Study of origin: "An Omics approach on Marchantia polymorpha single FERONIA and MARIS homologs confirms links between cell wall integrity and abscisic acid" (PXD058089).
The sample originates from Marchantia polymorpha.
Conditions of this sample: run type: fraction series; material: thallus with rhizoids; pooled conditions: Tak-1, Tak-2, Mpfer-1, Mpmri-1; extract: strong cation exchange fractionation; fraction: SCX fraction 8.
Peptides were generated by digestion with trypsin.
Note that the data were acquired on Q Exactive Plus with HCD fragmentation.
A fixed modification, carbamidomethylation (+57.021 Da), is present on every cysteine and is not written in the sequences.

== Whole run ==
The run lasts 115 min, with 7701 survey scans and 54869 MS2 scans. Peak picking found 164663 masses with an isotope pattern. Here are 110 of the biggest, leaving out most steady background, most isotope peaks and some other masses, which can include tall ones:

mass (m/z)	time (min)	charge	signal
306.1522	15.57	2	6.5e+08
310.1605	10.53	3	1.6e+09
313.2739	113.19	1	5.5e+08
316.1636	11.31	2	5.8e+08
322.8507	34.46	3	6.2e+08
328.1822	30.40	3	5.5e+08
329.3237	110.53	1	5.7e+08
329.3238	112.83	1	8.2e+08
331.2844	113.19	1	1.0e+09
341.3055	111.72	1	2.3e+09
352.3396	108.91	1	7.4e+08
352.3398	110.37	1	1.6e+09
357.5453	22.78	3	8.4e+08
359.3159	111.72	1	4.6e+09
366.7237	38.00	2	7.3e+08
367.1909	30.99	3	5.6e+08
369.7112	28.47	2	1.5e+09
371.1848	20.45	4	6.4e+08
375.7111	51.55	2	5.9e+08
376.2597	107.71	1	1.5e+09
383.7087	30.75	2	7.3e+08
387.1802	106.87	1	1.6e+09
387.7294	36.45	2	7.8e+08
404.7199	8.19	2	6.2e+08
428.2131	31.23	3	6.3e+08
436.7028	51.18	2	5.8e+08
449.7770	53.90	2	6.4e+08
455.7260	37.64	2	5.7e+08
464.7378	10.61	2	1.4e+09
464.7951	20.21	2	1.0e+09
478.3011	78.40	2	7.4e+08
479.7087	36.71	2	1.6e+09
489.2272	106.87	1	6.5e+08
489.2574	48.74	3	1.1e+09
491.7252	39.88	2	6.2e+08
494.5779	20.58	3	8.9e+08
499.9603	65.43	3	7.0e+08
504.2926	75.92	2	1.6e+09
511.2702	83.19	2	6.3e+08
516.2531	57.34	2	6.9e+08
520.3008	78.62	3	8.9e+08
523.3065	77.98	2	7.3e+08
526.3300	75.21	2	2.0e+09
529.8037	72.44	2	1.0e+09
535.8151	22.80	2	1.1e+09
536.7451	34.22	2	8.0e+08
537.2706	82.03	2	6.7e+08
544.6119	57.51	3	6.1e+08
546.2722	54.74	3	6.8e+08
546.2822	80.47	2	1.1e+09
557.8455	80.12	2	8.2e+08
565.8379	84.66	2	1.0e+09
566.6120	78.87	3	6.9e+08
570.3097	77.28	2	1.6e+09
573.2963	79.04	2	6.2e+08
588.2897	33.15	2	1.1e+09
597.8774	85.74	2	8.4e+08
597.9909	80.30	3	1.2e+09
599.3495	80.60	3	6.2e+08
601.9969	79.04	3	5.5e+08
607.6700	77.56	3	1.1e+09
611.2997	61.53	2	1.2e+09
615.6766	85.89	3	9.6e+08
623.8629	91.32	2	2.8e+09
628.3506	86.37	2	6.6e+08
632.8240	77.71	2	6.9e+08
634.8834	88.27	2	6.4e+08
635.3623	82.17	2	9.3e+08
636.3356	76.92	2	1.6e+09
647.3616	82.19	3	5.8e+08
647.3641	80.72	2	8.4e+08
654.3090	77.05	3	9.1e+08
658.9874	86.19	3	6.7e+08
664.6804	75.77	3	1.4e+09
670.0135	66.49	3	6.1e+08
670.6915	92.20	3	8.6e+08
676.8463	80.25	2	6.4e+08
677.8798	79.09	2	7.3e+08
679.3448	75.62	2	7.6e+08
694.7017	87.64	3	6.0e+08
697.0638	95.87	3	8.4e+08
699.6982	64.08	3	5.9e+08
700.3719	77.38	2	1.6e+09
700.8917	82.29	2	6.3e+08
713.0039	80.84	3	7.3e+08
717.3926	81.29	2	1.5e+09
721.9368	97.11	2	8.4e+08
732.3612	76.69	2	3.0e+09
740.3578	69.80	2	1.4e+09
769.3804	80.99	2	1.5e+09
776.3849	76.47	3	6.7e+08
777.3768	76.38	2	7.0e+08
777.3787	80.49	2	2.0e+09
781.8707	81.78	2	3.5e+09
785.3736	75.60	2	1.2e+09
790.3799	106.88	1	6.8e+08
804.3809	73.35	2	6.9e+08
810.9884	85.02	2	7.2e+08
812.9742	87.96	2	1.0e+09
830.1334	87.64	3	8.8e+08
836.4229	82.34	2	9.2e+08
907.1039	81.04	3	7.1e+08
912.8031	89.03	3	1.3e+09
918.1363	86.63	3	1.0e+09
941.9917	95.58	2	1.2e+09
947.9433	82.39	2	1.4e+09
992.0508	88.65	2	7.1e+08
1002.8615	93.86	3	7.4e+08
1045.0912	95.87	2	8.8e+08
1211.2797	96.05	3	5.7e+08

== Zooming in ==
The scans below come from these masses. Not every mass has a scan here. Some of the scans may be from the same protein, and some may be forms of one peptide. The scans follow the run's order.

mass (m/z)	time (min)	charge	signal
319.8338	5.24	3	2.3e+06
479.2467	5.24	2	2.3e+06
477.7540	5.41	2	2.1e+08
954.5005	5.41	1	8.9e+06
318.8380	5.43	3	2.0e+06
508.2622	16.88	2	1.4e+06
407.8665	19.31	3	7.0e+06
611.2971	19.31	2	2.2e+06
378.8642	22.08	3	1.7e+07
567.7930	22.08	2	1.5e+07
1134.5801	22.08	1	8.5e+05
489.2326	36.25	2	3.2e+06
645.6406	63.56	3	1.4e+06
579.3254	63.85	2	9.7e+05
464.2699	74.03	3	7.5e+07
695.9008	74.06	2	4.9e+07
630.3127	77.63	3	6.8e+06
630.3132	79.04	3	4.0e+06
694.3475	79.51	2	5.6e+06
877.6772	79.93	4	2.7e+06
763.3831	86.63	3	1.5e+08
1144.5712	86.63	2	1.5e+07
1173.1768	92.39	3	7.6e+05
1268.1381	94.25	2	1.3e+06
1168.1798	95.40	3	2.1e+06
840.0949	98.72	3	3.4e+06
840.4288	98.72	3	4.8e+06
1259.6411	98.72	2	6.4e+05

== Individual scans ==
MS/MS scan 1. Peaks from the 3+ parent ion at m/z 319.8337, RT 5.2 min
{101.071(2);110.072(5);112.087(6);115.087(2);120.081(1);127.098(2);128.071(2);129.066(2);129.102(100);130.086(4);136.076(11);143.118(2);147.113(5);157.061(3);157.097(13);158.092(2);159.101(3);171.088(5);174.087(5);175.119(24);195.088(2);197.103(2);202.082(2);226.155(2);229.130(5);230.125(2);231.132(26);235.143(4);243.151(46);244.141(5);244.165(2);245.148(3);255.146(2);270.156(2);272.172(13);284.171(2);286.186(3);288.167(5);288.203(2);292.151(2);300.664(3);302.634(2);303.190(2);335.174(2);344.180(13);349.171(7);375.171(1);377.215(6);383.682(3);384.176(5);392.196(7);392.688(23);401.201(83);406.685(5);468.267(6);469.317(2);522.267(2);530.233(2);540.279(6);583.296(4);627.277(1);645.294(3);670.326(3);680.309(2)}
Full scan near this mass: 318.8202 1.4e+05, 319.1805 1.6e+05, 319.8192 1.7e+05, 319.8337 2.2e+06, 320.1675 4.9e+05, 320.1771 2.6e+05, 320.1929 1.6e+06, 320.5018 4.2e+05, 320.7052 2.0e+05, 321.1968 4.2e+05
Top hit: GVNSDGRPR
ID confidence: 0.99
Other candidates: none
Protein: Macro domain-containing protein (MARPO_0008s0106, A0A2R6XMK0)
Fragment assignments: 175.119 y1 | 272.172 y2 | 243.151 y4++ | 300.664 y5++ | 344.180 y6++ | 401.201 y7++ | 157.097 b2 | 158.092 y1-NH3 | 255.146 y2-NH3 | 468.267 y4-NH3 | 583.296 y5-NH3 | 292.151 y5-NH3++ | 670.326 y6-NH3 | 335.174 y6-H2O++ | 392.688 y7-NH3++ | 129.102 a2 | 174.087 int. NS-CO | 202.082 int. NS | 112.087 Imm-R-NH3

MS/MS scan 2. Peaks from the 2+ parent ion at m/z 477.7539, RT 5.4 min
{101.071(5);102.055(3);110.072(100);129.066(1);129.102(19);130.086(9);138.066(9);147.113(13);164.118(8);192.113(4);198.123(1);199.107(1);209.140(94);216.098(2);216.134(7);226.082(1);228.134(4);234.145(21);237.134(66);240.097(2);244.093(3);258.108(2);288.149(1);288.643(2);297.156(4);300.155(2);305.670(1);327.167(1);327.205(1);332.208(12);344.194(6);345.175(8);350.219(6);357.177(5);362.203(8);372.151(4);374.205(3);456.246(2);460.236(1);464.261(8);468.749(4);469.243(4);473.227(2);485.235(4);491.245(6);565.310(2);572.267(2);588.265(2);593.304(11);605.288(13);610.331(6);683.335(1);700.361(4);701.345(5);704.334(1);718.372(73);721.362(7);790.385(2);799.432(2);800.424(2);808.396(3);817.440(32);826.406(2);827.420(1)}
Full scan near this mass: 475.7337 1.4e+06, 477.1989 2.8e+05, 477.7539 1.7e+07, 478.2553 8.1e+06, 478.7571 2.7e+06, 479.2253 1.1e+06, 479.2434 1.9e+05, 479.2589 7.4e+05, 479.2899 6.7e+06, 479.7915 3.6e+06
Top hit: HVLNEQSK
ID confidence: 0.99
Other candidates: none
Protein: Fructose-1,6-bisphosphatase, cytosolic (AXG93_4491s1030, A0A176WS00)
Fragment assignments: 147.113 y1 | 234.145 y2 | 362.203 y3 | 491.245 y4 | 605.288 y5 | 718.372 y6 | 817.440 y7 | 237.134 b2 | 350.219 b3 | 464.261 b4 | 593.304 b5 | 297.156 b5++ | 721.362 b6 | 808.396 b7 | 129.102 y1-H2O | 130.086 y1-NH3 | 216.134 y2-H2O | 344.194 y3-H2O | 345.175 y3-NH3 | 588.265 y5-NH3 | 700.361 y6-H2O | 701.345 y6-NH3 | 799.432 y7-H2O | 332.208 b3-H2O | 288.149 b5-H2O++ | 288.643 b5-NH3++ | 704.334 b6-NH3 | 790.385 b7-H2O | 209.140 a2 | 565.310 a5 | 468.749 precursor-H2O++ | 469.243 precursor-NH3++ | 216.098 int. QS | 226.082 int. NE-H2O | 228.134 int. LN | 240.097 int. EQ-H2O | 244.093 int. NE | 258.108 int. EQ | 327.205 int. VLN | 357.177 int. LNE | 372.151 int. NEQ | 456.246 int. VLNE | 485.235 int. LNEQ | 101.071 Imm-Q | 102.055 Imm-E | 110.072 Imm-H

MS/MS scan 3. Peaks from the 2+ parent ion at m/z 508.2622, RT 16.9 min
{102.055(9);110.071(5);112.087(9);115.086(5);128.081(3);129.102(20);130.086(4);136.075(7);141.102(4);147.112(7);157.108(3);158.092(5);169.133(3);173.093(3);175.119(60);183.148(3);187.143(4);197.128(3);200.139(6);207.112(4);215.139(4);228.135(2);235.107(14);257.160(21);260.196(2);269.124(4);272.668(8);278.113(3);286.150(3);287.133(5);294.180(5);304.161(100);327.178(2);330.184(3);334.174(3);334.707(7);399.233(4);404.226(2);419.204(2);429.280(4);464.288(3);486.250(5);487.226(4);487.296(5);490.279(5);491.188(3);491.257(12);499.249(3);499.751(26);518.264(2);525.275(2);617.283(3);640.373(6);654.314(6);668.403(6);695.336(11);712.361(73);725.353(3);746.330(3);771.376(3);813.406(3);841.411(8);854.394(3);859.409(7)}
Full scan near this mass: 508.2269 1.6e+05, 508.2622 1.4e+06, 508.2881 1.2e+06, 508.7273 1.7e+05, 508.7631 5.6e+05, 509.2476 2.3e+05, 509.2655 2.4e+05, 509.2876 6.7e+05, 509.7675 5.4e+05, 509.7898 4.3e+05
Top hit: RLETPDER
ID confidence: 0.80
Other candidates: anything else (confidence 0.20)
Protein: Uncharacterized protein (AXG93_4010s1090, A0A176VIT9), if the peptide is right
Fragment assignments: 175.119 y1 | 304.161 y2 | 617.283 y5 | 746.330 y6 | 859.409 y7 | 399.233 b3 | 712.361 b6 | 841.411 b7 | 157.108 y1-H2O | 158.092 y1-NH3 | 286.150 y2-H2O | 287.133 y2-NH3 | 695.336 b6-NH3 | 813.406 a7 | 499.751 precursor-NH3++ | 102.055 Imm-E | 112.087 Imm-R-NH3
Likely co-fragmented peptide: RAPEAEAEPAAPGKK (3+), giving 147.112 y1 | 429.280 y4 | 525.275 b5 | 668.403 y7 | 725.353 b7 | 854.394 b8

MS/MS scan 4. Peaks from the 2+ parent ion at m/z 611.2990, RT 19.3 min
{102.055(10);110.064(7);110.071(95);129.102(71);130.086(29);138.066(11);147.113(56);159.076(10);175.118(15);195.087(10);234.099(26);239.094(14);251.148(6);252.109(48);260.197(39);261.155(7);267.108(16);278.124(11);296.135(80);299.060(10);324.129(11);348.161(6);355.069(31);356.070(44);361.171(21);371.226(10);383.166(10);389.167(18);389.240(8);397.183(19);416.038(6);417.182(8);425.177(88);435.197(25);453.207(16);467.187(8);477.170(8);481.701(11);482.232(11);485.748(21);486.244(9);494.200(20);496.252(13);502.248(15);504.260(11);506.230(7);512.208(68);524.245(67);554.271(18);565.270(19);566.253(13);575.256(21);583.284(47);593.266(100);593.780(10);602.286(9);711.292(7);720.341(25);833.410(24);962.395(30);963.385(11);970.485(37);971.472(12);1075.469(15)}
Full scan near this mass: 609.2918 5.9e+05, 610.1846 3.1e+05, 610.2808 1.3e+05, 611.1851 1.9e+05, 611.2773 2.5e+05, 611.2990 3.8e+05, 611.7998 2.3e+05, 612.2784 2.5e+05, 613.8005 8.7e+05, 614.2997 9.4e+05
Top hit: GGHHLSEDELK
ID confidence: 0.99
Other candidates: none
Protein: Serine/threonine-protein phosphatase (AXG93_3218s1140, A0A176WJC1)
Fragment assignments: 147.113 y1 | 260.197 y2 | 389.240 y3 | 504.260 y4 | 720.341 y6 | 833.410 y7 | 970.485 y8 | 485.748 y8++ | 554.271 y9++ | 252.109 b3 | 389.167 b4 | 502.248 b5 | 417.182 b8++ | 962.395 b9 | 481.701 b9++ | 1075.469 b10 | 129.102 y1-H2O | 130.086 y1-NH3 | 371.226 y3-H2O | 234.099 b3-H2O | 361.171 a4 | 602.286 precursor-H2O++ | 102.055 Imm-E | 110.071 Imm-H

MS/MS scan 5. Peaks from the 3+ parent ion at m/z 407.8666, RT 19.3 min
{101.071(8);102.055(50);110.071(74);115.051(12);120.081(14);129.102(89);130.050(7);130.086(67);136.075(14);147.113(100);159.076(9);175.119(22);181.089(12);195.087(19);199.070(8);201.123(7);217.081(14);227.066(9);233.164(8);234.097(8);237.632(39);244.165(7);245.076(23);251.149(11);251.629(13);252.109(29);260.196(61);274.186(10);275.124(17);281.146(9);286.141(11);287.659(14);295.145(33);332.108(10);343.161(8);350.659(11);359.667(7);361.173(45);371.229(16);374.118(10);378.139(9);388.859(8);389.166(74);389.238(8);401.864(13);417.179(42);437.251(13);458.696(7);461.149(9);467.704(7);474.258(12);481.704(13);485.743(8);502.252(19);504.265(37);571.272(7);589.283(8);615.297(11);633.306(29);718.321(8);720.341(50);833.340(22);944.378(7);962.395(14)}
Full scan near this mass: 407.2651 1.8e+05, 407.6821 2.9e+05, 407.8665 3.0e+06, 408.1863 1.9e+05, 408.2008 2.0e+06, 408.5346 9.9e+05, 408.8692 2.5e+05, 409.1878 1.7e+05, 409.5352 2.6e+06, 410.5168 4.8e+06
The same neutral mass as scan 4, at another charge and at about the same time. Shared peaks include that scan's b9, b9++, y1, y2, y3, y4, y6 and y8++.
Top hit: GGHHLSEDELK
ID confidence: 0.99
Other candidates: none
Protein: Serine/threonine-protein phosphatase (AXG93_3218s1140, A0A176WJC1)
Fragment assignments: 147.113 y1 | 260.196 y2 | 389.238 y3 | 504.265 y4 | 633.306 y5 | 720.341 y6 | 485.743 y8++ | 388.859 y10+++ | 115.051 b2 | 252.109 b3 | 389.166 b4 | 195.087 b4++ | 502.252 b5 | 251.629 b5++ | 589.283 b6 | 295.145 b6++ | 718.321 b7 | 359.667 b7++ | 417.179 b8++ | 962.395 b9 | 481.704 b9++ | 129.102 y1-H2O | 130.086 y1-NH3 | 371.229 y3-H2O | 615.297 y5-H2O | 234.097 b3-H2O | 571.272 b6-H2O | 286.141 b6-H2O++ | 350.659 b7-H2O++ | 944.378 b9-H2O | 361.173 a4 | 474.258 a5 | 401.864 precursor-H2O+++ | 199.070 int. SE-H2O | 201.123 int. LS | 217.081 int. SE | 227.066 int. ED-H2O | 245.076 int. ED | 251.149 int. HL | 275.124 int. HH | 332.108 int. SED | 374.118 int. EDE | 461.149 int. SEDE | 102.055 Imm-E | 110.071 Imm-H

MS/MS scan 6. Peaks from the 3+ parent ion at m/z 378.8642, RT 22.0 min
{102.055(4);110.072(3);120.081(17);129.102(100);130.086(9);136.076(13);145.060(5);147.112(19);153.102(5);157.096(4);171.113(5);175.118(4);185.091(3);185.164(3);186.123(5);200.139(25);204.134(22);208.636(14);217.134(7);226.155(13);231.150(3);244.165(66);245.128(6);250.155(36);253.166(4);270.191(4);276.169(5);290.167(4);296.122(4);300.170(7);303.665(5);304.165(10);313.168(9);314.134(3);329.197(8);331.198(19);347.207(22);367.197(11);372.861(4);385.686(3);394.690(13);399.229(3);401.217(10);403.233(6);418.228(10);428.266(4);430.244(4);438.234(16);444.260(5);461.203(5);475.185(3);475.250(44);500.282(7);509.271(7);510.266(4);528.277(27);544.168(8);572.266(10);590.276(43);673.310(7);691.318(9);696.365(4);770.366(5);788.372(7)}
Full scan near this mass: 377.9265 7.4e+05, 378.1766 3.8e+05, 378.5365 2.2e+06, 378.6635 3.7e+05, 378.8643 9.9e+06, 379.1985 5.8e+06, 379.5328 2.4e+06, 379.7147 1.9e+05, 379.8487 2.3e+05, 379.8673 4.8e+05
Top hit: AKFPTDGSSPK
ID confidence: 0.99
Other candidates: none
Protein: Fructose-1,6-bisphosphatase, cytosolic (AXG93_4491s1030, A0A176WS00)
Fragment assignments: 147.112 y1 | 244.165 y2 | 331.198 y3 | 418.228 y4 | 475.250 y5 | 590.276 y6 | 691.318 y7 | 788.372 y8 | 394.690 y8++ | 200.139 b2 | 347.207 b3 | 444.260 b4 | 129.102 y1-H2O | 130.086 y1-NH3 | 226.155 y2-H2O | 157.096 y3-H2O++ | 572.266 y6-H2O | 673.310 y7-H2O | 770.366 y8-H2O | 385.686 y8-H2O++ | 329.197 b3-H2O | 528.277 b5-NH3 | 372.861 precursor-H2O+++ | 145.060 int. GS | 185.091 int. SP | 217.134 int. FP-CO | 245.128 int. FP | 276.169 int. KF | 296.122 int. PTD-H2O | 314.134 int. PTD | 461.203 int. FPTD | 120.081 Imm-F

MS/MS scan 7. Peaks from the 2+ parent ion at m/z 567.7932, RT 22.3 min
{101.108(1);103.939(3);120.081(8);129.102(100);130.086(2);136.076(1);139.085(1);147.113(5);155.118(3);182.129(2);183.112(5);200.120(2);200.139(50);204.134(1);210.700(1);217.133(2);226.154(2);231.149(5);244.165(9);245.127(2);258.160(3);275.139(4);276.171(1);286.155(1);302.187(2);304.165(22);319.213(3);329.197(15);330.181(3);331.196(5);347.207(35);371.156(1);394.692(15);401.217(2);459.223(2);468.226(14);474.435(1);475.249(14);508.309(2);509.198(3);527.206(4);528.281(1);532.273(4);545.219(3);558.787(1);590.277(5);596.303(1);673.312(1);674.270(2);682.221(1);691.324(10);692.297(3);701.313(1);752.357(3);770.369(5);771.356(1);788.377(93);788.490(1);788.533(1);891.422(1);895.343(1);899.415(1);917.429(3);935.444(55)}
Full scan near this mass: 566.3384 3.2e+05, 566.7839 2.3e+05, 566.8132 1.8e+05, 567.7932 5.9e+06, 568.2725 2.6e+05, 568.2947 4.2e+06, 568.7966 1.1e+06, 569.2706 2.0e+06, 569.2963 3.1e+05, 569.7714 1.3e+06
The same neutral mass as scan 6, in a different charge state and at about the same time. Recurring here: that scan's y1, y2, y3, y5, y6, y7, y8 and y8++.
Top hit: AKFPTDGSSPK
ID confidence: 0.99
Other candidates: none
Protein: Fructose-1,6-bisphosphatase, cytosolic (AXG93_4491s1030, A0A176WS00)
Fragment assignments: 147.113 y1 | 244.165 y2 | 331.196 y3 | 475.249 y5 | 590.277 y6 | 691.324 y7 | 788.377 y8 | 394.692 y8++ | 935.444 y9 | 468.226 y9++ | 532.273 y10++ | 200.139 b2 | 347.207 b3 | 891.422 b9 | 129.102 y1-H2O | 130.086 y1-NH3 | 226.154 y2-H2O | 673.312 y7-H2O | 770.369 y8-H2O | 771.356 y8-NH3 | 917.429 y9-H2O | 459.223 y9-H2O++ | 182.129 b2-H2O | 183.112 b2-NH3 | 329.197 b3-H2O | 330.181 b3-NH3 | 528.281 b5-NH3 | 319.213 a3 | 558.787 precursor-H2O++ | 217.133 int. FP-CO | 245.127 int. FP | 276.171 int. KF | 371.156 int. PTDG | 545.219 int. PTDGSS | 101.108 Imm-K | 120.081 Imm-F

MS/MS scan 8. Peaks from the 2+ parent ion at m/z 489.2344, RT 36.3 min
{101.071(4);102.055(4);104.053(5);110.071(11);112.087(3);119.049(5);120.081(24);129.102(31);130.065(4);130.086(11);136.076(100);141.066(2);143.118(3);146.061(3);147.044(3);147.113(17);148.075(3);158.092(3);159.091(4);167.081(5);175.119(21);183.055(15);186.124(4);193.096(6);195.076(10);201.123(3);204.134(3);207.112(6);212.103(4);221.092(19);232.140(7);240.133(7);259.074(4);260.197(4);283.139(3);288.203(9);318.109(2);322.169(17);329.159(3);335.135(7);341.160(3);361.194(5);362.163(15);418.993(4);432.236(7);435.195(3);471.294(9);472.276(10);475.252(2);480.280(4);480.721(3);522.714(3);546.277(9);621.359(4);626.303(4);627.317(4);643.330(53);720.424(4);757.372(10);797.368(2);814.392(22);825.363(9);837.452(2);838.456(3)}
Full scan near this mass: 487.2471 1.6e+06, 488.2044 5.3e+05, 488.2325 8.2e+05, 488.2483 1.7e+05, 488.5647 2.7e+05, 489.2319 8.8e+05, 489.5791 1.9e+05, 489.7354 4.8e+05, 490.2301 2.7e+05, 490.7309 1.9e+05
Top hit: YGNPNAWR
ID confidence: 0.99
Other candidates: none
Protein: Serine/threonine-protein phosphatase (AXG93_3218s1140, A0A176WJC1)
Fragment assignments: 175.119 y1 | 361.194 y2 | 432.236 y3 | 546.277 y4 | 643.330 y5 | 322.169 y5++ | 757.372 y6 | 814.392 y7 | 221.092 b2 | 335.135 b3 | 158.092 y1-NH3 | 626.303 y5-NH3 | 797.368 y7-NH3 | 318.109 b3-NH3 | 193.096 a2 | 480.721 precursor-NH3++ | 212.103 int. NP | 283.139 int. PNA | 112.087 Imm-R-NH3 | 136.076 Imm-Y | 159.091 Imm-W

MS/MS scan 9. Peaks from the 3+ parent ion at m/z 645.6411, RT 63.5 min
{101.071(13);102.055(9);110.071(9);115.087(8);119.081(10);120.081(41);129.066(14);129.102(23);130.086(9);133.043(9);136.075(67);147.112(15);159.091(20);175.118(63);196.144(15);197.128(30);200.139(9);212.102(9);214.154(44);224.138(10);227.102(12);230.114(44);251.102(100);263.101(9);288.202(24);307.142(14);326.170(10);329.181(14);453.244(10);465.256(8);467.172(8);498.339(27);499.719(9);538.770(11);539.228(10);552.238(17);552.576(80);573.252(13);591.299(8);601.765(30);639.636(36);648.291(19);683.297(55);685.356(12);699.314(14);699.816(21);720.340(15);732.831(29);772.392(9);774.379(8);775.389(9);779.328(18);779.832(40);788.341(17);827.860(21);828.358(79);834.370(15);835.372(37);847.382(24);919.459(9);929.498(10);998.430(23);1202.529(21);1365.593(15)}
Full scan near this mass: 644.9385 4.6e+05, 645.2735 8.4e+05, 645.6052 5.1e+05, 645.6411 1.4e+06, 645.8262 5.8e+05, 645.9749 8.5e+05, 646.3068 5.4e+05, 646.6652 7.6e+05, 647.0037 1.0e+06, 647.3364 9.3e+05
Top hit: QITQVYGFYDECQRK
ID confidence: 0.99
Other candidates: none
Protein: Serine/threonine-protein phosphatase (AXG93_3218s1140, A0A176WJC1)
Fragment assignments: 147.112 y1 | 591.299 y4 | 720.340 y5 | 835.372 y6 | 998.430 y7 | 499.719 y7++ | 573.252 y8++ | 1202.529 y9 | 601.765 y9++ | 1365.593 y10 | 683.297 y10++ | 732.831 y11++ | 847.382 y13++ | 129.102 y1-H2O | 130.086 y1-NH3 | 788.341 y12-NH3++ | 224.138 b2-H2O | 326.170 b3-NH3 | 453.244 b4-H2O | 772.392 b7-H2O | 919.459 b8-H2O | 101.071 a1 | 214.154 a2 | 639.636 precursor-H2O+++ | 329.181 int. TQV | 102.055 Imm-E | 120.081 Imm-F | 133.043 Imm-C(cam) | 136.075 Imm-Y

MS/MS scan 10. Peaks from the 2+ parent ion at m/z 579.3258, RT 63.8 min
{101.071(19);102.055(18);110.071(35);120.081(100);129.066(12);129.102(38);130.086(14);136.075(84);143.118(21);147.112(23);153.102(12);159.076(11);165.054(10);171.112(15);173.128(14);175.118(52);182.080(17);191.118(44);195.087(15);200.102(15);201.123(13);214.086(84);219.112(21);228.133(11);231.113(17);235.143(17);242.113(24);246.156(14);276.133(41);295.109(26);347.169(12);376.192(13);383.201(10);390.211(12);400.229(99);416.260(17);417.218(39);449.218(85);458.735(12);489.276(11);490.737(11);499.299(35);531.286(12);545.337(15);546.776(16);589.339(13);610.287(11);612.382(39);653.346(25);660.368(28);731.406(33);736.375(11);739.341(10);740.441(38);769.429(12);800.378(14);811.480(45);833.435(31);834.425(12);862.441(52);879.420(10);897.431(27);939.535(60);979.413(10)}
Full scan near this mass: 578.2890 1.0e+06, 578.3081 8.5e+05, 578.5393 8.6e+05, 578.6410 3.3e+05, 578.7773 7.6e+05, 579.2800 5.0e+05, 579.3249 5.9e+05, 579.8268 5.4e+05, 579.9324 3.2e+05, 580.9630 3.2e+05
Top hit: AFGAAQLVPQR
ID confidence: 0.99
Other candidates: none
Protein: Peptidase M41 domain-containing protein (Mp_6g12720, A0AAF6BRD6)
Fragment assignments: 175.118 y1 | 400.229 y3 | 499.299 y4 | 612.382 y5 | 740.441 y6 | 811.480 y7 | 939.535 y9 | 219.112 b2 | 276.133 b3 | 347.169 b4 | 383.201 y3-NH3 | 191.118 a2 | 200.102 int. GAA | 101.071 Imm-Q | 120.081 Imm-F

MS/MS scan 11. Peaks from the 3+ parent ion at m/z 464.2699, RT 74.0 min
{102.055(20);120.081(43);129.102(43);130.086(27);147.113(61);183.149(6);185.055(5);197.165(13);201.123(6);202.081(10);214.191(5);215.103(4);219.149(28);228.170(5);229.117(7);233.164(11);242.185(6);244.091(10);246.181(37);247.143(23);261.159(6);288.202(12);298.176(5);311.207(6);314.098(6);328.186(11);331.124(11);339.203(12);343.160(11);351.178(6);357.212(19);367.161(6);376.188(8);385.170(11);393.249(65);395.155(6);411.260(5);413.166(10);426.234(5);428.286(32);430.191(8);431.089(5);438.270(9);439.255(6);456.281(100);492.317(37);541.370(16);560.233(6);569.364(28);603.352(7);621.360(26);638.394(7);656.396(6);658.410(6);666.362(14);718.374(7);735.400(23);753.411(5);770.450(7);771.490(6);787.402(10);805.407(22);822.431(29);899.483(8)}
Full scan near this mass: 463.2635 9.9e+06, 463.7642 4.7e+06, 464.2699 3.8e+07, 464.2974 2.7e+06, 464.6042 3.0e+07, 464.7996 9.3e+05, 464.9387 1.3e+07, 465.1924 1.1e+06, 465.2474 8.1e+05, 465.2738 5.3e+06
Top hit: KLDVLSNEVFVK
ID confidence: 0.99
Other candidates: none
Protein: Fructose-1,6-bisphosphatase, cytosolic (AXG93_4491s1030, A0A176WS00)
Fragment assignments: 147.113 y1 | 246.181 y2 | 393.249 y3 | 492.317 y4 | 621.360 y5 | 735.400 y6 | 822.431 y7 | 242.185 b2 | 357.212 b3 | 456.281 b4 | 569.364 b5 | 656.396 b6 | 899.483 b8 | 129.102 y1-H2O | 130.086 y1-NH3 | 228.170 y2-H2O | 603.352 y5-H2O | 718.374 y6-NH3 | 805.407 y7-NH3 | 339.203 b3-H2O | 438.270 b4-H2O | 439.255 b4-NH3 | 753.411 b7-NH3 | 214.191 a2 | 428.286 a4 | 541.370 a5 | 201.123 int. LS | 202.081 int. SN | 215.103 int. DV | 219.149 int. VF-CO | 229.117 int. LD | 244.091 int. NE | 247.143 int. VF | 328.186 int. LDV | 331.124 int. SNE | 343.160 int. NEV | 376.188 int. EVF | 430.191 int. SNEV | 102.055 Imm-E | 120.081 Imm-F

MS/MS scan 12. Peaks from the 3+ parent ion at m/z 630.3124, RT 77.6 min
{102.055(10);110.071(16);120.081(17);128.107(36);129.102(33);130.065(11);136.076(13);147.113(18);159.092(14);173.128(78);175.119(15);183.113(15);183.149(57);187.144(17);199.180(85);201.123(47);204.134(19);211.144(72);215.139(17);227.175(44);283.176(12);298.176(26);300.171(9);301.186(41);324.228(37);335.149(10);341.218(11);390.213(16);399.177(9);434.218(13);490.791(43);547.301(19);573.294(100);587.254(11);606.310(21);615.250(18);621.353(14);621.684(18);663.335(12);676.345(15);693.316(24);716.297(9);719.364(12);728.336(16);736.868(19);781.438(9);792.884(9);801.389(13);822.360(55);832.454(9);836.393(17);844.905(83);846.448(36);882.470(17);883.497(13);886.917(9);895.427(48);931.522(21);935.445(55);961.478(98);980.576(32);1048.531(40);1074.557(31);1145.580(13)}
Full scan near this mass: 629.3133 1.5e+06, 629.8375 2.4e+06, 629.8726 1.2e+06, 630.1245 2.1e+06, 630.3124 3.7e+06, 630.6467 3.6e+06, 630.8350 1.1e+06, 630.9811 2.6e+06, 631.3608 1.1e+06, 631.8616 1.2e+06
Top hit: VTSEFNHIN[Deamidated]GLELVCR
ID confidence: 0.99
Other candidates: none
Protein: Serine/threonine-protein phosphatase (AXG93_3218s1140, A0A176WJC1)
Fragment assignments: 175.119 y1 | 335.149 y2 | 434.218 y3 | 547.301 y4 | 676.345 y5 | 846.448 y7 | 961.478 y8 | 1074.557 y9 | 606.310 y10++ | 663.335 y11++ | 736.868 y12++ | 801.389 y13++ | 844.905 y14++ | 895.427 y15++ | 201.123 b2 | 836.393 y14-NH3++ | 886.917 y15-NH3++ | 183.113 b2-H2O | 173.128 a2 | 399.177 int. FNH | 102.055 Imm-E | 110.071 Imm-H | 120.081 Imm-F

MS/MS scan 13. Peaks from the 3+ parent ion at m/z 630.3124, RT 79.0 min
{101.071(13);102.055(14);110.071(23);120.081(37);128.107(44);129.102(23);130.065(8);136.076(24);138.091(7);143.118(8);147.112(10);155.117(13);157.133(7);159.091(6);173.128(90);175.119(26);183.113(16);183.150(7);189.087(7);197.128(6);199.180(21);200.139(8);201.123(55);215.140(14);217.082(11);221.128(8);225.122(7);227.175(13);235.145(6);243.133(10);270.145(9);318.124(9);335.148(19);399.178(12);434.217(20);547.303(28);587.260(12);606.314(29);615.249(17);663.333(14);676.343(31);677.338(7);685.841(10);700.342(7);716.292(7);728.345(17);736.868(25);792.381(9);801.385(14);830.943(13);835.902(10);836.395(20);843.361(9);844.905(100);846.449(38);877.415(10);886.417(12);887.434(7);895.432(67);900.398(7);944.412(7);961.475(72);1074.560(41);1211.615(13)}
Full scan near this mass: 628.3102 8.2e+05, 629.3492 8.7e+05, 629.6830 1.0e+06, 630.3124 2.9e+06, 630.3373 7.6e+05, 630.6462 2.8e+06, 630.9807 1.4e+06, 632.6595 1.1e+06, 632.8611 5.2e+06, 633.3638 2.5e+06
The same precursor as scan 12. Shared peaks include scan 12's y8, y9, y10++, y11++, y12++, y13++, y14++ and y15++.
Top hit: VTSEFNHIN[Deamidated]GLELVCR
ID confidence: 0.99
Other candidates: none
Protein: Serine/threonine-protein phosphatase (AXG93_3218s1140, A0A176WJC1)
Fragment assignments: 175.119 y1 | 335.148 y2 | 434.217 y3 | 547.303 y4 | 676.343 y5 | 846.449 y7 | 961.475 y8 | 1074.560 y9 | 1211.615 y10 | 606.314 y10++ | 663.333 y11++ | 736.868 y12++ | 801.385 y13++ | 844.905 y14++ | 895.432 y15++ | 201.123 b2 | 318.124 y2-NH3 | 792.381 y13-H2O++ | 835.902 y14-H2O++ | 836.395 y14-NH3++ | 886.417 y15-H2O++ | 183.113 b2-H2O | 270.145 b3-H2O | 399.178 b7-H2O++ | 173.128 a2 | 189.087 int. TS | 215.140 int. LE-CO | 217.082 int. SE | 225.122 int. LE-H2O | 243.133 int. LE | 102.055 Imm-E | 110.071 Imm-H | 120.081 Imm-F

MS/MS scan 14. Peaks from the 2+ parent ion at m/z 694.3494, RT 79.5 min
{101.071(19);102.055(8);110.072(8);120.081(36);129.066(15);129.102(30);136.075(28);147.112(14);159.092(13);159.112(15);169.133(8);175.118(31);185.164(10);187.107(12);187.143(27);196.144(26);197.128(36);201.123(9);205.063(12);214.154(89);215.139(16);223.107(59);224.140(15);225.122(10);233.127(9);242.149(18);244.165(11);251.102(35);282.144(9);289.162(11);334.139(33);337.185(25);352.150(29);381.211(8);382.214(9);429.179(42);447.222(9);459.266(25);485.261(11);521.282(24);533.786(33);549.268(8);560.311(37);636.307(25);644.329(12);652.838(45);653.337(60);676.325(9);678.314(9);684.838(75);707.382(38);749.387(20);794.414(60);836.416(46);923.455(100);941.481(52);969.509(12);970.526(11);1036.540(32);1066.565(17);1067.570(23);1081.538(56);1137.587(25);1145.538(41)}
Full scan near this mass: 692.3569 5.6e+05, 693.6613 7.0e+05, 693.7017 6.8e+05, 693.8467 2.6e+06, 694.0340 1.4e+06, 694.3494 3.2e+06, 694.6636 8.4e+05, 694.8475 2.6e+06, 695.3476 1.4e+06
Top hit: SYTLSSLDAFQR
ID confidence: 0.99
Other candidates: none
Protein: Peptidase M41 domain-containing protein (Mp_6g12720, A0AAF6BRD6)
Fragment assignments: 175.118 y1 | 521.282 y4 | 636.307 y5 | 749.387 y6 | 836.416 y7 | 923.455 y8 | 1036.540 y9 | 1137.587 y10 | 251.102 b2 | 352.150 b3 | 334.139 b3-H2O | 447.222 b4-H2O | 223.107 a2 | 101.071 Imm-Q | 120.081 Imm-F | 136.075 Imm-Y

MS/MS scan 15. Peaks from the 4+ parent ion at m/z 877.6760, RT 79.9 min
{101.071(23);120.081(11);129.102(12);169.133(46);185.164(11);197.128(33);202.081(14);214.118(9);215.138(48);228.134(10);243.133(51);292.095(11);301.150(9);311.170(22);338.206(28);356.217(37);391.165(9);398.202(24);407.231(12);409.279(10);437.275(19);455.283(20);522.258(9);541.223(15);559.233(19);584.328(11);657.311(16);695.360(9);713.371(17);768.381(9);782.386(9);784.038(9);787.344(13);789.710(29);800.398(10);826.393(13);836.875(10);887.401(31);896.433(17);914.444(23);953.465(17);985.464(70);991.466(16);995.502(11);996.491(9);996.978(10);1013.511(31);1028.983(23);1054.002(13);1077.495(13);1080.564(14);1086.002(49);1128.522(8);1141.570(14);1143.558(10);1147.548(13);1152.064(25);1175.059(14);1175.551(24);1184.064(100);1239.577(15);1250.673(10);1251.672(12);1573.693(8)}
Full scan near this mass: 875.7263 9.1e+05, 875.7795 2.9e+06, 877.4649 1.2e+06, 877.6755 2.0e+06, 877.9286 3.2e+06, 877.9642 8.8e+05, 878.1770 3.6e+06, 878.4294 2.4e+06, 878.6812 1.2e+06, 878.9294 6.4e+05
Top hit: EILVEESNVQPVNSPVTVCGDIHGQFHDLM[Oxidation]K
ID confidence: 0.99
Other candidates: none
Protein: Serine/threonine-protein phosphatase (AXG93_3218s1140, A0A176WJC1)
Fragment assignments: 407.231 y3 | 522.258 y4 | 991.466 y8 | 1128.522 y9 | 1573.693 y13 | 787.344 y13++ | 836.875 y14++ | 887.401 y15++ | 985.464 y17++ | 657.311 y17+++ | 1028.983 y18++ | 1086.002 y19++ | 1184.064 y21++ | 789.710 y21+++ | 243.133 b2 | 356.217 b3 | 455.283 b4 | 584.328 b5 | 713.371 b6 | 800.398 b7 | 914.444 b8 | 1013.511 b9 | 1141.570 b10 | 129.102 y1-H2O | 953.465 y17-CH4SO++ | 996.978 y18-CH4SO++ | 1054.002 y19-CH4SO++ | 1077.495 y19-NH3++ | 1152.064 y21-CH4SO++ | 1175.059 y21-H2O++ | 1175.551 y21-NH3++ | 1239.577 y22-NH3++ | 338.206 b3-H2O | 437.275 b4-H2O | 695.360 b6-H2O | 782.386 b7-H2O | 896.433 b8-H2O | 995.502 b9-H2O | 996.491 b9-NH3 | 215.138 a2 | 169.133 int. PV-CO | 197.128 int. PV | 202.081 int. SN | 214.118 int. NV | 228.134 int. VQ | 301.150 int. SNV | 311.170 int. PVN | 398.202 int. PVNS | 101.071 Imm-Q | 120.081 Imm-F
Likely co-fragmented peptide: SGM[Oxidation]VLGLGTGSTAAFAVAK (2+), giving 292.095 b3 | 391.165 b4 | 1080.564 y12 | 1250.673 y14

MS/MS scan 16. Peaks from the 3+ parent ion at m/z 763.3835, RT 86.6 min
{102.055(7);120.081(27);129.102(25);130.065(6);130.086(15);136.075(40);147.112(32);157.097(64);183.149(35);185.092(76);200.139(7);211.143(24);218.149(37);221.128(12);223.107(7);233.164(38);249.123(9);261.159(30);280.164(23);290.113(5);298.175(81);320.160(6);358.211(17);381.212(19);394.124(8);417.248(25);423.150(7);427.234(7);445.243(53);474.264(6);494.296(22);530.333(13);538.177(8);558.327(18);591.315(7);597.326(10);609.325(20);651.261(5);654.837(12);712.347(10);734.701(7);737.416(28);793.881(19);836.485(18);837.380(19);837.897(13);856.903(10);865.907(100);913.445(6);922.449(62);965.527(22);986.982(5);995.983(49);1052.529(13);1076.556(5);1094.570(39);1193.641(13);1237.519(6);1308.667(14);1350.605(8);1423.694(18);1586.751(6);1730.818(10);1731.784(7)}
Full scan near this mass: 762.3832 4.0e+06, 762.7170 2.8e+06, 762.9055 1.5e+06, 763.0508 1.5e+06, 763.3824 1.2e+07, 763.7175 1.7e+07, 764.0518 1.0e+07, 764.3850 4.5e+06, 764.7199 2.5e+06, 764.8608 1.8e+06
Top hit: SPIFLGSYDDVEEVKDLYAK
ID confidence: 0.99
Other candidates: none
Protein: Fructose-1,6-bisphosphatase, cytosolic (AXG93_4491s1030, A0A176WS00)
Fragment assignments: 147.112 y1 | 218.149 y2 | 381.212 y3 | 494.296 y4 | 609.325 y5 | 737.416 y6 | 836.485 y7 | 965.527 y8 | 1094.570 y9 | 1193.641 y10 | 597.326 y10++ | 1308.667 y11 | 654.837 y11++ | 1423.694 y12 | 712.347 y12++ | 1586.751 y13 | 793.881 y13++ | 1730.818 y15 | 865.907 y15++ | 922.449 y16++ | 995.983 y17++ | 1052.529 y18++ | 185.092 b2 | 298.175 b3 | 445.243 b4 | 558.327 b5 | 129.102 y1-H2O | 130.086 y1-NH3 | 200.139 y2-H2O | 591.315 y5-H2O | 474.264 y8-H2O++ | 1076.556 y9-H2O | 856.903 y15-H2O++ | 913.445 y16-H2O++ | 986.982 y17-H2O++ | 280.164 b3-H2O | 427.234 b4-H2O | 157.097 a2 | 417.248 a4 | 530.333 a5 | 183.149 int. PI-CO | 211.143 int. PI | 233.164 int. IF-CO | 261.159 int. IF | 358.211 int. PIF | 394.124 int. YDD | 423.150 int. GSYD | 102.055 Imm-E | 120.081 Imm-F | 136.075 Imm-Y

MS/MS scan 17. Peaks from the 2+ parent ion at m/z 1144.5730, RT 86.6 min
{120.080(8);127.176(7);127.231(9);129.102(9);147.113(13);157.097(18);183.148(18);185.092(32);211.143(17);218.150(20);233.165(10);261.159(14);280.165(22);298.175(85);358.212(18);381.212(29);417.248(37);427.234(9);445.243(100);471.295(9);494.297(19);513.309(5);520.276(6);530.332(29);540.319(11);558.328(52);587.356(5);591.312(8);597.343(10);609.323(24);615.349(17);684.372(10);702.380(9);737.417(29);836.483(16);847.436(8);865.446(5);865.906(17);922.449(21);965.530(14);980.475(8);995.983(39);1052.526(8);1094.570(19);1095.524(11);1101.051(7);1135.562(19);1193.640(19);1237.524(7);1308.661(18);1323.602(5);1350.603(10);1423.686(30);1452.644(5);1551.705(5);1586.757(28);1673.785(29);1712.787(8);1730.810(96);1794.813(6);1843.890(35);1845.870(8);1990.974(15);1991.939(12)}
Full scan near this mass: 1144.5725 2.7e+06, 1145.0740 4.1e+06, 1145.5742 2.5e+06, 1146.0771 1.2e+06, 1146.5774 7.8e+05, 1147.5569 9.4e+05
The same neutral mass as scan 16, at another charge and at about the same time. Shared peaks include that scan's y11, y12, y13, y15, y15++, y16++, y17++ and y18++.
Top hit: SPIFLGSYDDVEEVKDLYAK
ID confidence: 0.99
Other candidates: none
Protein: Fructose-1,6-bisphosphatase, cytosolic (AXG93_4491s1030, A0A176WS00)
Fragment assignments: 147.113 y1 | 218.150 y2 | 381.212 y3 | 494.297 y4 | 609.323 y5 | 737.417 y6 | 836.483 y7 | 965.530 y8 | 1094.570 y9 | 1193.640 y10 | 1308.661 y11 | 1423.686 y12 | 1586.757 y13 | 1673.785 y14 | 1730.810 y15 | 865.906 y15++ | 1843.890 y16 | 922.449 y16++ | 1990.974 y17 | 995.983 y17++ | 1052.526 y18++ | 1101.051 y19++ | 185.092 b2 | 298.175 b3 | 445.243 b4 | 558.328 b5 | 615.349 b6 | 702.380 b7 | 865.446 b8 | 980.475 b9 | 1323.602 b12 | 1452.644 b13 | 1551.705 b14 | 129.102 y1-H2O | 591.312 y5-H2O | 1712.787 y15-H2O | 280.165 b3-H2O | 427.234 b4-H2O | 540.319 b5-H2O | 597.343 b6-H2O | 684.372 b7-H2O | 847.436 b8-H2O | 157.097 a2 | 417.248 a4 | 530.332 a5 | 587.356 a6 | 1135.562 precursor-H2O++ | 183.148 int. PI-CO | 211.143 int. PI | 233.165 int. IF-CO | 261.159 int. IF | 358.212 int. PIF | 471.295 int. PIFL | 520.276 int. KDLY | 120.080 Imm-F

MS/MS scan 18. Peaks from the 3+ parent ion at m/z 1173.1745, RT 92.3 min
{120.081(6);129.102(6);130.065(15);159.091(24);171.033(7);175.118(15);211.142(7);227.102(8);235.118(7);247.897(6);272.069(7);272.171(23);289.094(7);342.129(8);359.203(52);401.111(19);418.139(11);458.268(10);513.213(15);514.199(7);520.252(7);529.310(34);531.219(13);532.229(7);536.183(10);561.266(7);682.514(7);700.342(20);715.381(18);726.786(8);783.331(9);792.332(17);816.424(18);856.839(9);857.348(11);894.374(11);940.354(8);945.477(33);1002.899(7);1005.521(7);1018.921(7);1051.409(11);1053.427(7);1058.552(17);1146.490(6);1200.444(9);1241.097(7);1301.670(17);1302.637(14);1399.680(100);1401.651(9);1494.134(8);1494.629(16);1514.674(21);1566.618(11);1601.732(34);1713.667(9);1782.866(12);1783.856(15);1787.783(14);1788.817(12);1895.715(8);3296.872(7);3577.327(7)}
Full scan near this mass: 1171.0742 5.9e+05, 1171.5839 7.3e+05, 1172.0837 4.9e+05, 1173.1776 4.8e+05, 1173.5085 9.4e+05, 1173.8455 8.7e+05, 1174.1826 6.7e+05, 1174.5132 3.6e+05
Top hit: QCEIPHEGPFCDLM[Oxidation]WSDPEDIETWAVSPR
ID confidence: 0.99
Other candidates: none
Protein: Serine/threonine-protein phosphatase (AXG93_3218s1140, A0A176WJC1)
Fragment assignments: 175.118 y1 | 272.171 y2 | 359.203 y3 | 458.268 y4 | 529.310 y5 | 715.381 y6 | 816.424 y7 | 945.477 y8 | 1058.552 y9 | 1302.637 y11 | 1399.680 y12 | 700.342 y12++ | 1601.732 y14 | 1787.783 y15 | 1494.134 y25++ | 289.094 b2 | 418.139 b3 | 531.219 b4 | 894.374 b7 | 792.332 b13++ | 272.069 b2-NH3 | 401.111 b3-NH3 | 513.213 b4-H2O | 514.199 b4-NH3 | 726.786 b12-H2O++ | 1566.618 b13-NH3 | 783.331 b13-H2O++ | 1713.667 b14-NH3 | 856.839 b14-H2O++ | 857.348 b14-NH3++ | 1051.409 b17-NH3++ | 211.142 int. IP | 227.102 int. PE | 235.118 int. PH | 342.129 int. DPE | 536.183 int. CDLM[Oxidation] | 120.081 Imm-F | 159.091 Imm-W | 1494.629 y25++ isotope

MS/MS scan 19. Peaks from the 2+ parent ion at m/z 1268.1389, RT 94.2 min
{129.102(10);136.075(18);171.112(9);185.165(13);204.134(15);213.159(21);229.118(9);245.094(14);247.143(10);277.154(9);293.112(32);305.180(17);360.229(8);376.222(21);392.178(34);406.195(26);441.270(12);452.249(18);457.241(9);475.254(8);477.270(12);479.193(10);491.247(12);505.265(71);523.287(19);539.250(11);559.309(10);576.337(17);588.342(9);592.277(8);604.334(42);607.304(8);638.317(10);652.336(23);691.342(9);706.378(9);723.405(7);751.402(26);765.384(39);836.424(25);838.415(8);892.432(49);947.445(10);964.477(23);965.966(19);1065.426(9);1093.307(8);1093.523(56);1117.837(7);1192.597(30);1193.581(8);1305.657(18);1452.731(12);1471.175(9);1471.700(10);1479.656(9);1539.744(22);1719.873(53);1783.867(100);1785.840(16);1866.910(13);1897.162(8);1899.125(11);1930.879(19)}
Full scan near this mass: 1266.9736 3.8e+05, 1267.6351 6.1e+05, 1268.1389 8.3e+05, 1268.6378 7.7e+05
Top hit: VLYEVFPM[Oxidation]SFLVEQAGGQAFTGK as its M+1 isotope
ID confidence: 0.95
Other candidates: none
Protein: Fructose-1,6-bisphosphatase, cytosolic (AXG93_4491s1030, A0A176WS00)
Fragment assignments: 204.134 y2 | 305.180 y3 | 452.249 y4 | 523.287 y5 | 765.384 y8 | 836.424 y9 | 964.477 y10 | 1093.523 y11 | 1192.597 y12 | 1305.657 y13 | 1452.731 y14 | 1783.867 y17 | 892.432 y17++ | 965.966 y18++ | 213.159 b2 | 376.222 b3 | 505.265 b4 | 604.334 b5 | 751.402 b6 | 129.102 y1-H2O | 691.342 y7-NH3 | 947.445 y10-NH3 | 1719.873 y17-CH4SO | 1866.910 b17-NH3 | 185.165 a2 | 477.270 a4 | 576.337 a5 | 723.405 a6 | 229.118 int. EV | 245.094 int. PM[Oxidation] | 247.143 int. VF | 277.154 int. LY | 293.112 int. YE | 360.229 int. FLV | 392.178 int. YEV | 406.195 int. LYE | 479.193 int. FPM[Oxidation]S | 539.250 int. YEVF | 592.277 int. PM[Oxidation]SFL | 136.075 Imm-Y

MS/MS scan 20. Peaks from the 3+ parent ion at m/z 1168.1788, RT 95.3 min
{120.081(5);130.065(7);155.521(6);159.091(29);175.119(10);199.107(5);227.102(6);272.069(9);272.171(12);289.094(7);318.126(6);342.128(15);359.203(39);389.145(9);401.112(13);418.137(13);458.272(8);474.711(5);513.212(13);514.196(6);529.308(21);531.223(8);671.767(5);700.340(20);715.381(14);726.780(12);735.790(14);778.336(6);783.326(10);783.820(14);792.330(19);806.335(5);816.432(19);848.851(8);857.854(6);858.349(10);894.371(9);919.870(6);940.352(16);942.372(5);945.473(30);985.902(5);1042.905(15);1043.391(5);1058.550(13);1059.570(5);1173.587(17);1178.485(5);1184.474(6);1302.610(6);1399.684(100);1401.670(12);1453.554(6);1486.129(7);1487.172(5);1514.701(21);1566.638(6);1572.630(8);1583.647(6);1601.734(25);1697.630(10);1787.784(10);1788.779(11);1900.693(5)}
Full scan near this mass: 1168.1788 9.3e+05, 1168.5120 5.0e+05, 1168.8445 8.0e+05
Top hit: QCEIPHEGPFCDLMWSDPEDIETWAVSPR as its M+1 isotope
ID confidence: 0.99
Other candidates: none
Protein: Serine/threonine-protein phosphatase (AXG93_3218s1140, A0A176WJC1)
Fragment assignments: 175.119 y1 | 272.171 y2 | 359.203 y3 | 458.272 y4 | 529.308 y5 | 715.381 y6 | 816.432 y7 | 945.473 y8 | 1058.550 y9 | 1173.587 y10 | 1302.610 y11 | 1399.684 y12 | 700.340 y12++ | 1514.701 y13 | 1601.734 y14 | 1787.784 y15 | 1486.129 y25++ | 289.094 b2 | 418.137 b3 | 531.223 b4 | 894.371 b7 | 735.790 b12++ | 1583.647 b13 | 792.330 b13++ | 857.854 b14++ | 272.069 b2-NH3 | 401.112 b3-NH3 | 513.212 b4-H2O | 514.196 b4-NH3 | 1178.485 b10-NH3 | 1453.554 b12-NH3 | 726.780 b12-H2O++ | 1566.638 b13-NH3 | 783.326 b13-H2O++ | 783.820 b13-NH3++ | 848.851 b14-H2O++ | 942.372 b15-NH3++ | 985.902 b16-NH3++ | 1042.905 b17-H2O++ | 1043.391 b17-NH3++ | 199.107 int. PE-CO | 227.102 int. PE | 318.126 int. MW | 342.128 int. DPE | 389.145 int. CDL | 120.081 Imm-F | 159.091 Imm-W | 858.349 b14++ isotope | 1788.779 y15 isotope

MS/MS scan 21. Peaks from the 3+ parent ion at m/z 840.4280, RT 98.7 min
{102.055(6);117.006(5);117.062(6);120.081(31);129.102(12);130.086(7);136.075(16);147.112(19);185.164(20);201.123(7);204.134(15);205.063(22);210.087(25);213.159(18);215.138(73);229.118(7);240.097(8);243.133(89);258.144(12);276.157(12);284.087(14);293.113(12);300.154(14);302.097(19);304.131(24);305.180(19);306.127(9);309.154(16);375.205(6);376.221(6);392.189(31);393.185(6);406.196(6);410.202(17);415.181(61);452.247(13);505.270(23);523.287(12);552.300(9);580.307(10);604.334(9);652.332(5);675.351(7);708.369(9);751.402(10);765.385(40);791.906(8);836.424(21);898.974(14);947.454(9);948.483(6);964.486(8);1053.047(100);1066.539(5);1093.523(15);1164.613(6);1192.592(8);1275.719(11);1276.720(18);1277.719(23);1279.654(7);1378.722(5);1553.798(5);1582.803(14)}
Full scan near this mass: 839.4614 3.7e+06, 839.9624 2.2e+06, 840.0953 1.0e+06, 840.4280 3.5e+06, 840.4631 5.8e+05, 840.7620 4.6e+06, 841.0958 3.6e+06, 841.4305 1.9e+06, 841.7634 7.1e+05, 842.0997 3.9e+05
Top hit: VLYEVFPMSFLVEQAGGQAFTGK as its M+1 isotope
ID confidence: 0.99
Other candidates: none
Protein: Fructose-1,6-bisphosphatase, cytosolic (AXG93_4491s1030, A0A176WS00)
Fragment assignments: 147.112 y1 | 204.134 y2 | 305.180 y3 | 452.247 y4 | 523.287 y5 | 708.369 y7 | 765.385 y8 | 836.424 y9 | 964.486 y10 | 1093.523 y11 | 1192.592 y12 | 213.159 b2 | 376.221 b3 | 505.270 b4 | 604.334 b5 | 751.402 b6 | 1066.539 b9 | 129.102 y1-H2O | 130.086 y1-NH3 | 410.202 y9-NH3++ | 947.454 y10-NH3 | 185.164 a2 | 406.196 int. LYE | 675.351 int. PMSFLV | 102.055 Imm-E | 120.081 Imm-F | 136.075 Imm-Y

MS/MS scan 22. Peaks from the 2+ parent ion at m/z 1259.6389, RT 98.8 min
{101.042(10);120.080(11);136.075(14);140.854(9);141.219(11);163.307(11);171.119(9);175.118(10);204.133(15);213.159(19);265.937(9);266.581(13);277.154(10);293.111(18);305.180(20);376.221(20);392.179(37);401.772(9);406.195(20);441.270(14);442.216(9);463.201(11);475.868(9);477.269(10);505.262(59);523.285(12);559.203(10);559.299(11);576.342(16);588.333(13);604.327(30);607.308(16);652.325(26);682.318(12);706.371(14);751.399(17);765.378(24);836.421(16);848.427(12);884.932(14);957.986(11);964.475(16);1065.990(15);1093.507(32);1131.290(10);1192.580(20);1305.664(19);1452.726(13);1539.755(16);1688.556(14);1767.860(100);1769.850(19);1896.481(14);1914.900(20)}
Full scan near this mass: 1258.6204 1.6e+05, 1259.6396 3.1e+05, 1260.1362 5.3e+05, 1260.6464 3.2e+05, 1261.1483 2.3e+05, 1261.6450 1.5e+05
Top hit: VLYEVFPMSFLVEQAGGQAFTGK
ID confidence: 0.99
Other candidates: none
Protein: Fructose-1,6-bisphosphatase, cytosolic (AXG93_4491s1030, A0A176WS00)
Fragment assignments: 204.133 y2 | 305.180 y3 | 523.285 y5 | 765.378 y8 | 836.421 y9 | 964.475 y10 | 1093.507 y11 | 1192.580 y12 | 1305.664 y13 | 1452.726 y14 | 1539.755 y15 | 1767.860 y17 | 1914.900 y18 | 957.986 y18++ | 213.159 b2 | 376.221 b3 | 505.262 b4 | 604.327 b5 | 751.399 b6 | 477.269 a4 | 277.154 int. LY | 293.111 int. YE | 392.179 int. YEV | 406.195 int. LYE | 463.201 int. FPMS | 120.080 Imm-F | 136.075 Imm-Y

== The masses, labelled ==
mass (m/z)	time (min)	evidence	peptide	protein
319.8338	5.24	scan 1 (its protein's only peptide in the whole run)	GVNSDGRPR	Macro domain-containing protein (A0A2R6XMK0) (rests on one peptide)
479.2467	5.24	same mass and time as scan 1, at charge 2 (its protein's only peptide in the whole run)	GVNSDGRPR	Macro domain-containing protein (A0A2R6XMK0) (rests on one peptide)
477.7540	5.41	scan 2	HVLNEQSK	Fructose-1,6-bisphosphatase, cytosolic (A0A176WS00)
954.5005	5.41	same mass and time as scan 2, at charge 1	HVLNEQSK	Fructose-1,6-bisphosphatase, cytosolic (A0A176WS00)
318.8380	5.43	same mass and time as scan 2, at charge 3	HVLNEQSK	Fructose-1,6-bisphosphatase, cytosolic (A0A176WS00)
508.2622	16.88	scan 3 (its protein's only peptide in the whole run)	RLETPDER (uncertain)	Uncharacterized protein (A0A176VIT9), if the peptide is right (rests on one peptide)
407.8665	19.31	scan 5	GGHHLSEDELK	Serine/threonine-protein phosphatase (A0A176WJC1)
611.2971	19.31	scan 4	GGHHLSEDELK	Serine/threonine-protein phosphatase (A0A176WJC1)
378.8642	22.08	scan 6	AKFPTDGSSPK	Fructose-1,6-bisphosphatase, cytosolic (A0A176WS00)
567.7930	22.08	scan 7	AKFPTDGSSPK	Fructose-1,6-bisphosphatase, cytosolic (A0A176WS00)
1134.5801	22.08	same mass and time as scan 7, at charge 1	AKFPTDGSSPK	Fructose-1,6-bisphosphatase, cytosolic (A0A176WS00)
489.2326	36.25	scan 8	YGNPNAWR	Serine/threonine-protein phosphatase (A0A176WJC1)
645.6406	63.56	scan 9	QITQVYGFYDECQRK	Serine/threonine-protein phosphatase (A0A176WJC1)
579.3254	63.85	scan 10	AFGAAQLVPQR	Peptidase M41 domain-containing protein (A0AAF6BRD6)
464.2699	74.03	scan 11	KLDVLSNEVFVK	Fructose-1,6-bisphosphatase, cytosolic (A0A176WS00)
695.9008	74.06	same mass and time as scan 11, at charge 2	KLDVLSNEVFVK	Fructose-1,6-bisphosphatase, cytosolic (A0A176WS00)
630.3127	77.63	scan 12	VTSEFNHIN[Deamidated]GLELVCR	Serine/threonine-protein phosphatase (A0A176WJC1)
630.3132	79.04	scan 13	VTSEFNHIN[Deamidated]GLELVCR	Serine/threonine-protein phosphatase (A0A176WJC1)
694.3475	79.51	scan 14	SYTLSSLDAFQR	Peptidase M41 domain-containing protein (A0AAF6BRD6)
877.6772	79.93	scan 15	EILVEESNVQPVNSPVTVCGDIHGQFHDLM[Oxidation]K	Serine/threonine-protein phosphatase (A0A176WJC1)
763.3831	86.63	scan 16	SPIFLGSYDDVEEVKDLYAK	Fructose-1,6-bisphosphatase, cytosolic (A0A176WS00)
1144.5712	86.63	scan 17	SPIFLGSYDDVEEVKDLYAK	Fructose-1,6-bisphosphatase, cytosolic (A0A176WS00)
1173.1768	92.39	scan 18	QCEIPHEGPFCDLM[Oxidation]WSDPEDIETWAVSPR	Serine/threonine-protein phosphatase (A0A176WJC1)
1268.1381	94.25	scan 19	VLYEVFPM[Oxidation]SFLVEQAGGQAFTGK as its M+1 isotope	Fructose-1,6-bisphosphatase, cytosolic (A0A176WS00)
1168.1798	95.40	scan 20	QCEIPHEGPFCDLMWSDPEDIETWAVSPR as its M+1 isotope	Serine/threonine-protein phosphatase (A0A176WJC1)
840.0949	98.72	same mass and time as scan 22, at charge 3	VLYEVFPMSFLVEQAGGQAFTGK	Fructose-1,6-bisphosphatase, cytosolic (A0A176WS00)
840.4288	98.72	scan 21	VLYEVFPMSFLVEQAGGQAFTGK as its M+1 isotope	Fructose-1,6-bisphosphatase, cytosolic (A0A176WS00)
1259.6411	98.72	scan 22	VLYEVFPMSFLVEQAGGQAFTGK	Fructose-1,6-bisphosphatase, cytosolic (A0A176WS00)

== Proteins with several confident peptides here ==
- Scans 2, 6, 7, 11, 16, 17, 19, 21 and 22: 5 peptides of Fructose-1,6-bisphosphatase, cytosolic (AXG93_4491s1030, A0A176WS00). These scans cover residues 18-25, 75-86, 233-243, 280-302 and 317-336 of its 338 residues.
- Scans 4, 5, 8, 9, 12, 13, 15, 18 and 20: 6 peptides of Serine/threonine-protein phosphatase (AXG93_3218s1140, A0A176WJC1). These scans cover residues 12-22, 30-60, 115-137, 179-207 and 217-232 of its 303 residues.
- Scans 10 and 14: 2 peptides of Peptidase M41 domain-containing protein (Mp_6g12720, A0AAF6BRD6). These scans cover residues 105-115 and 231-242 of its 370 residues.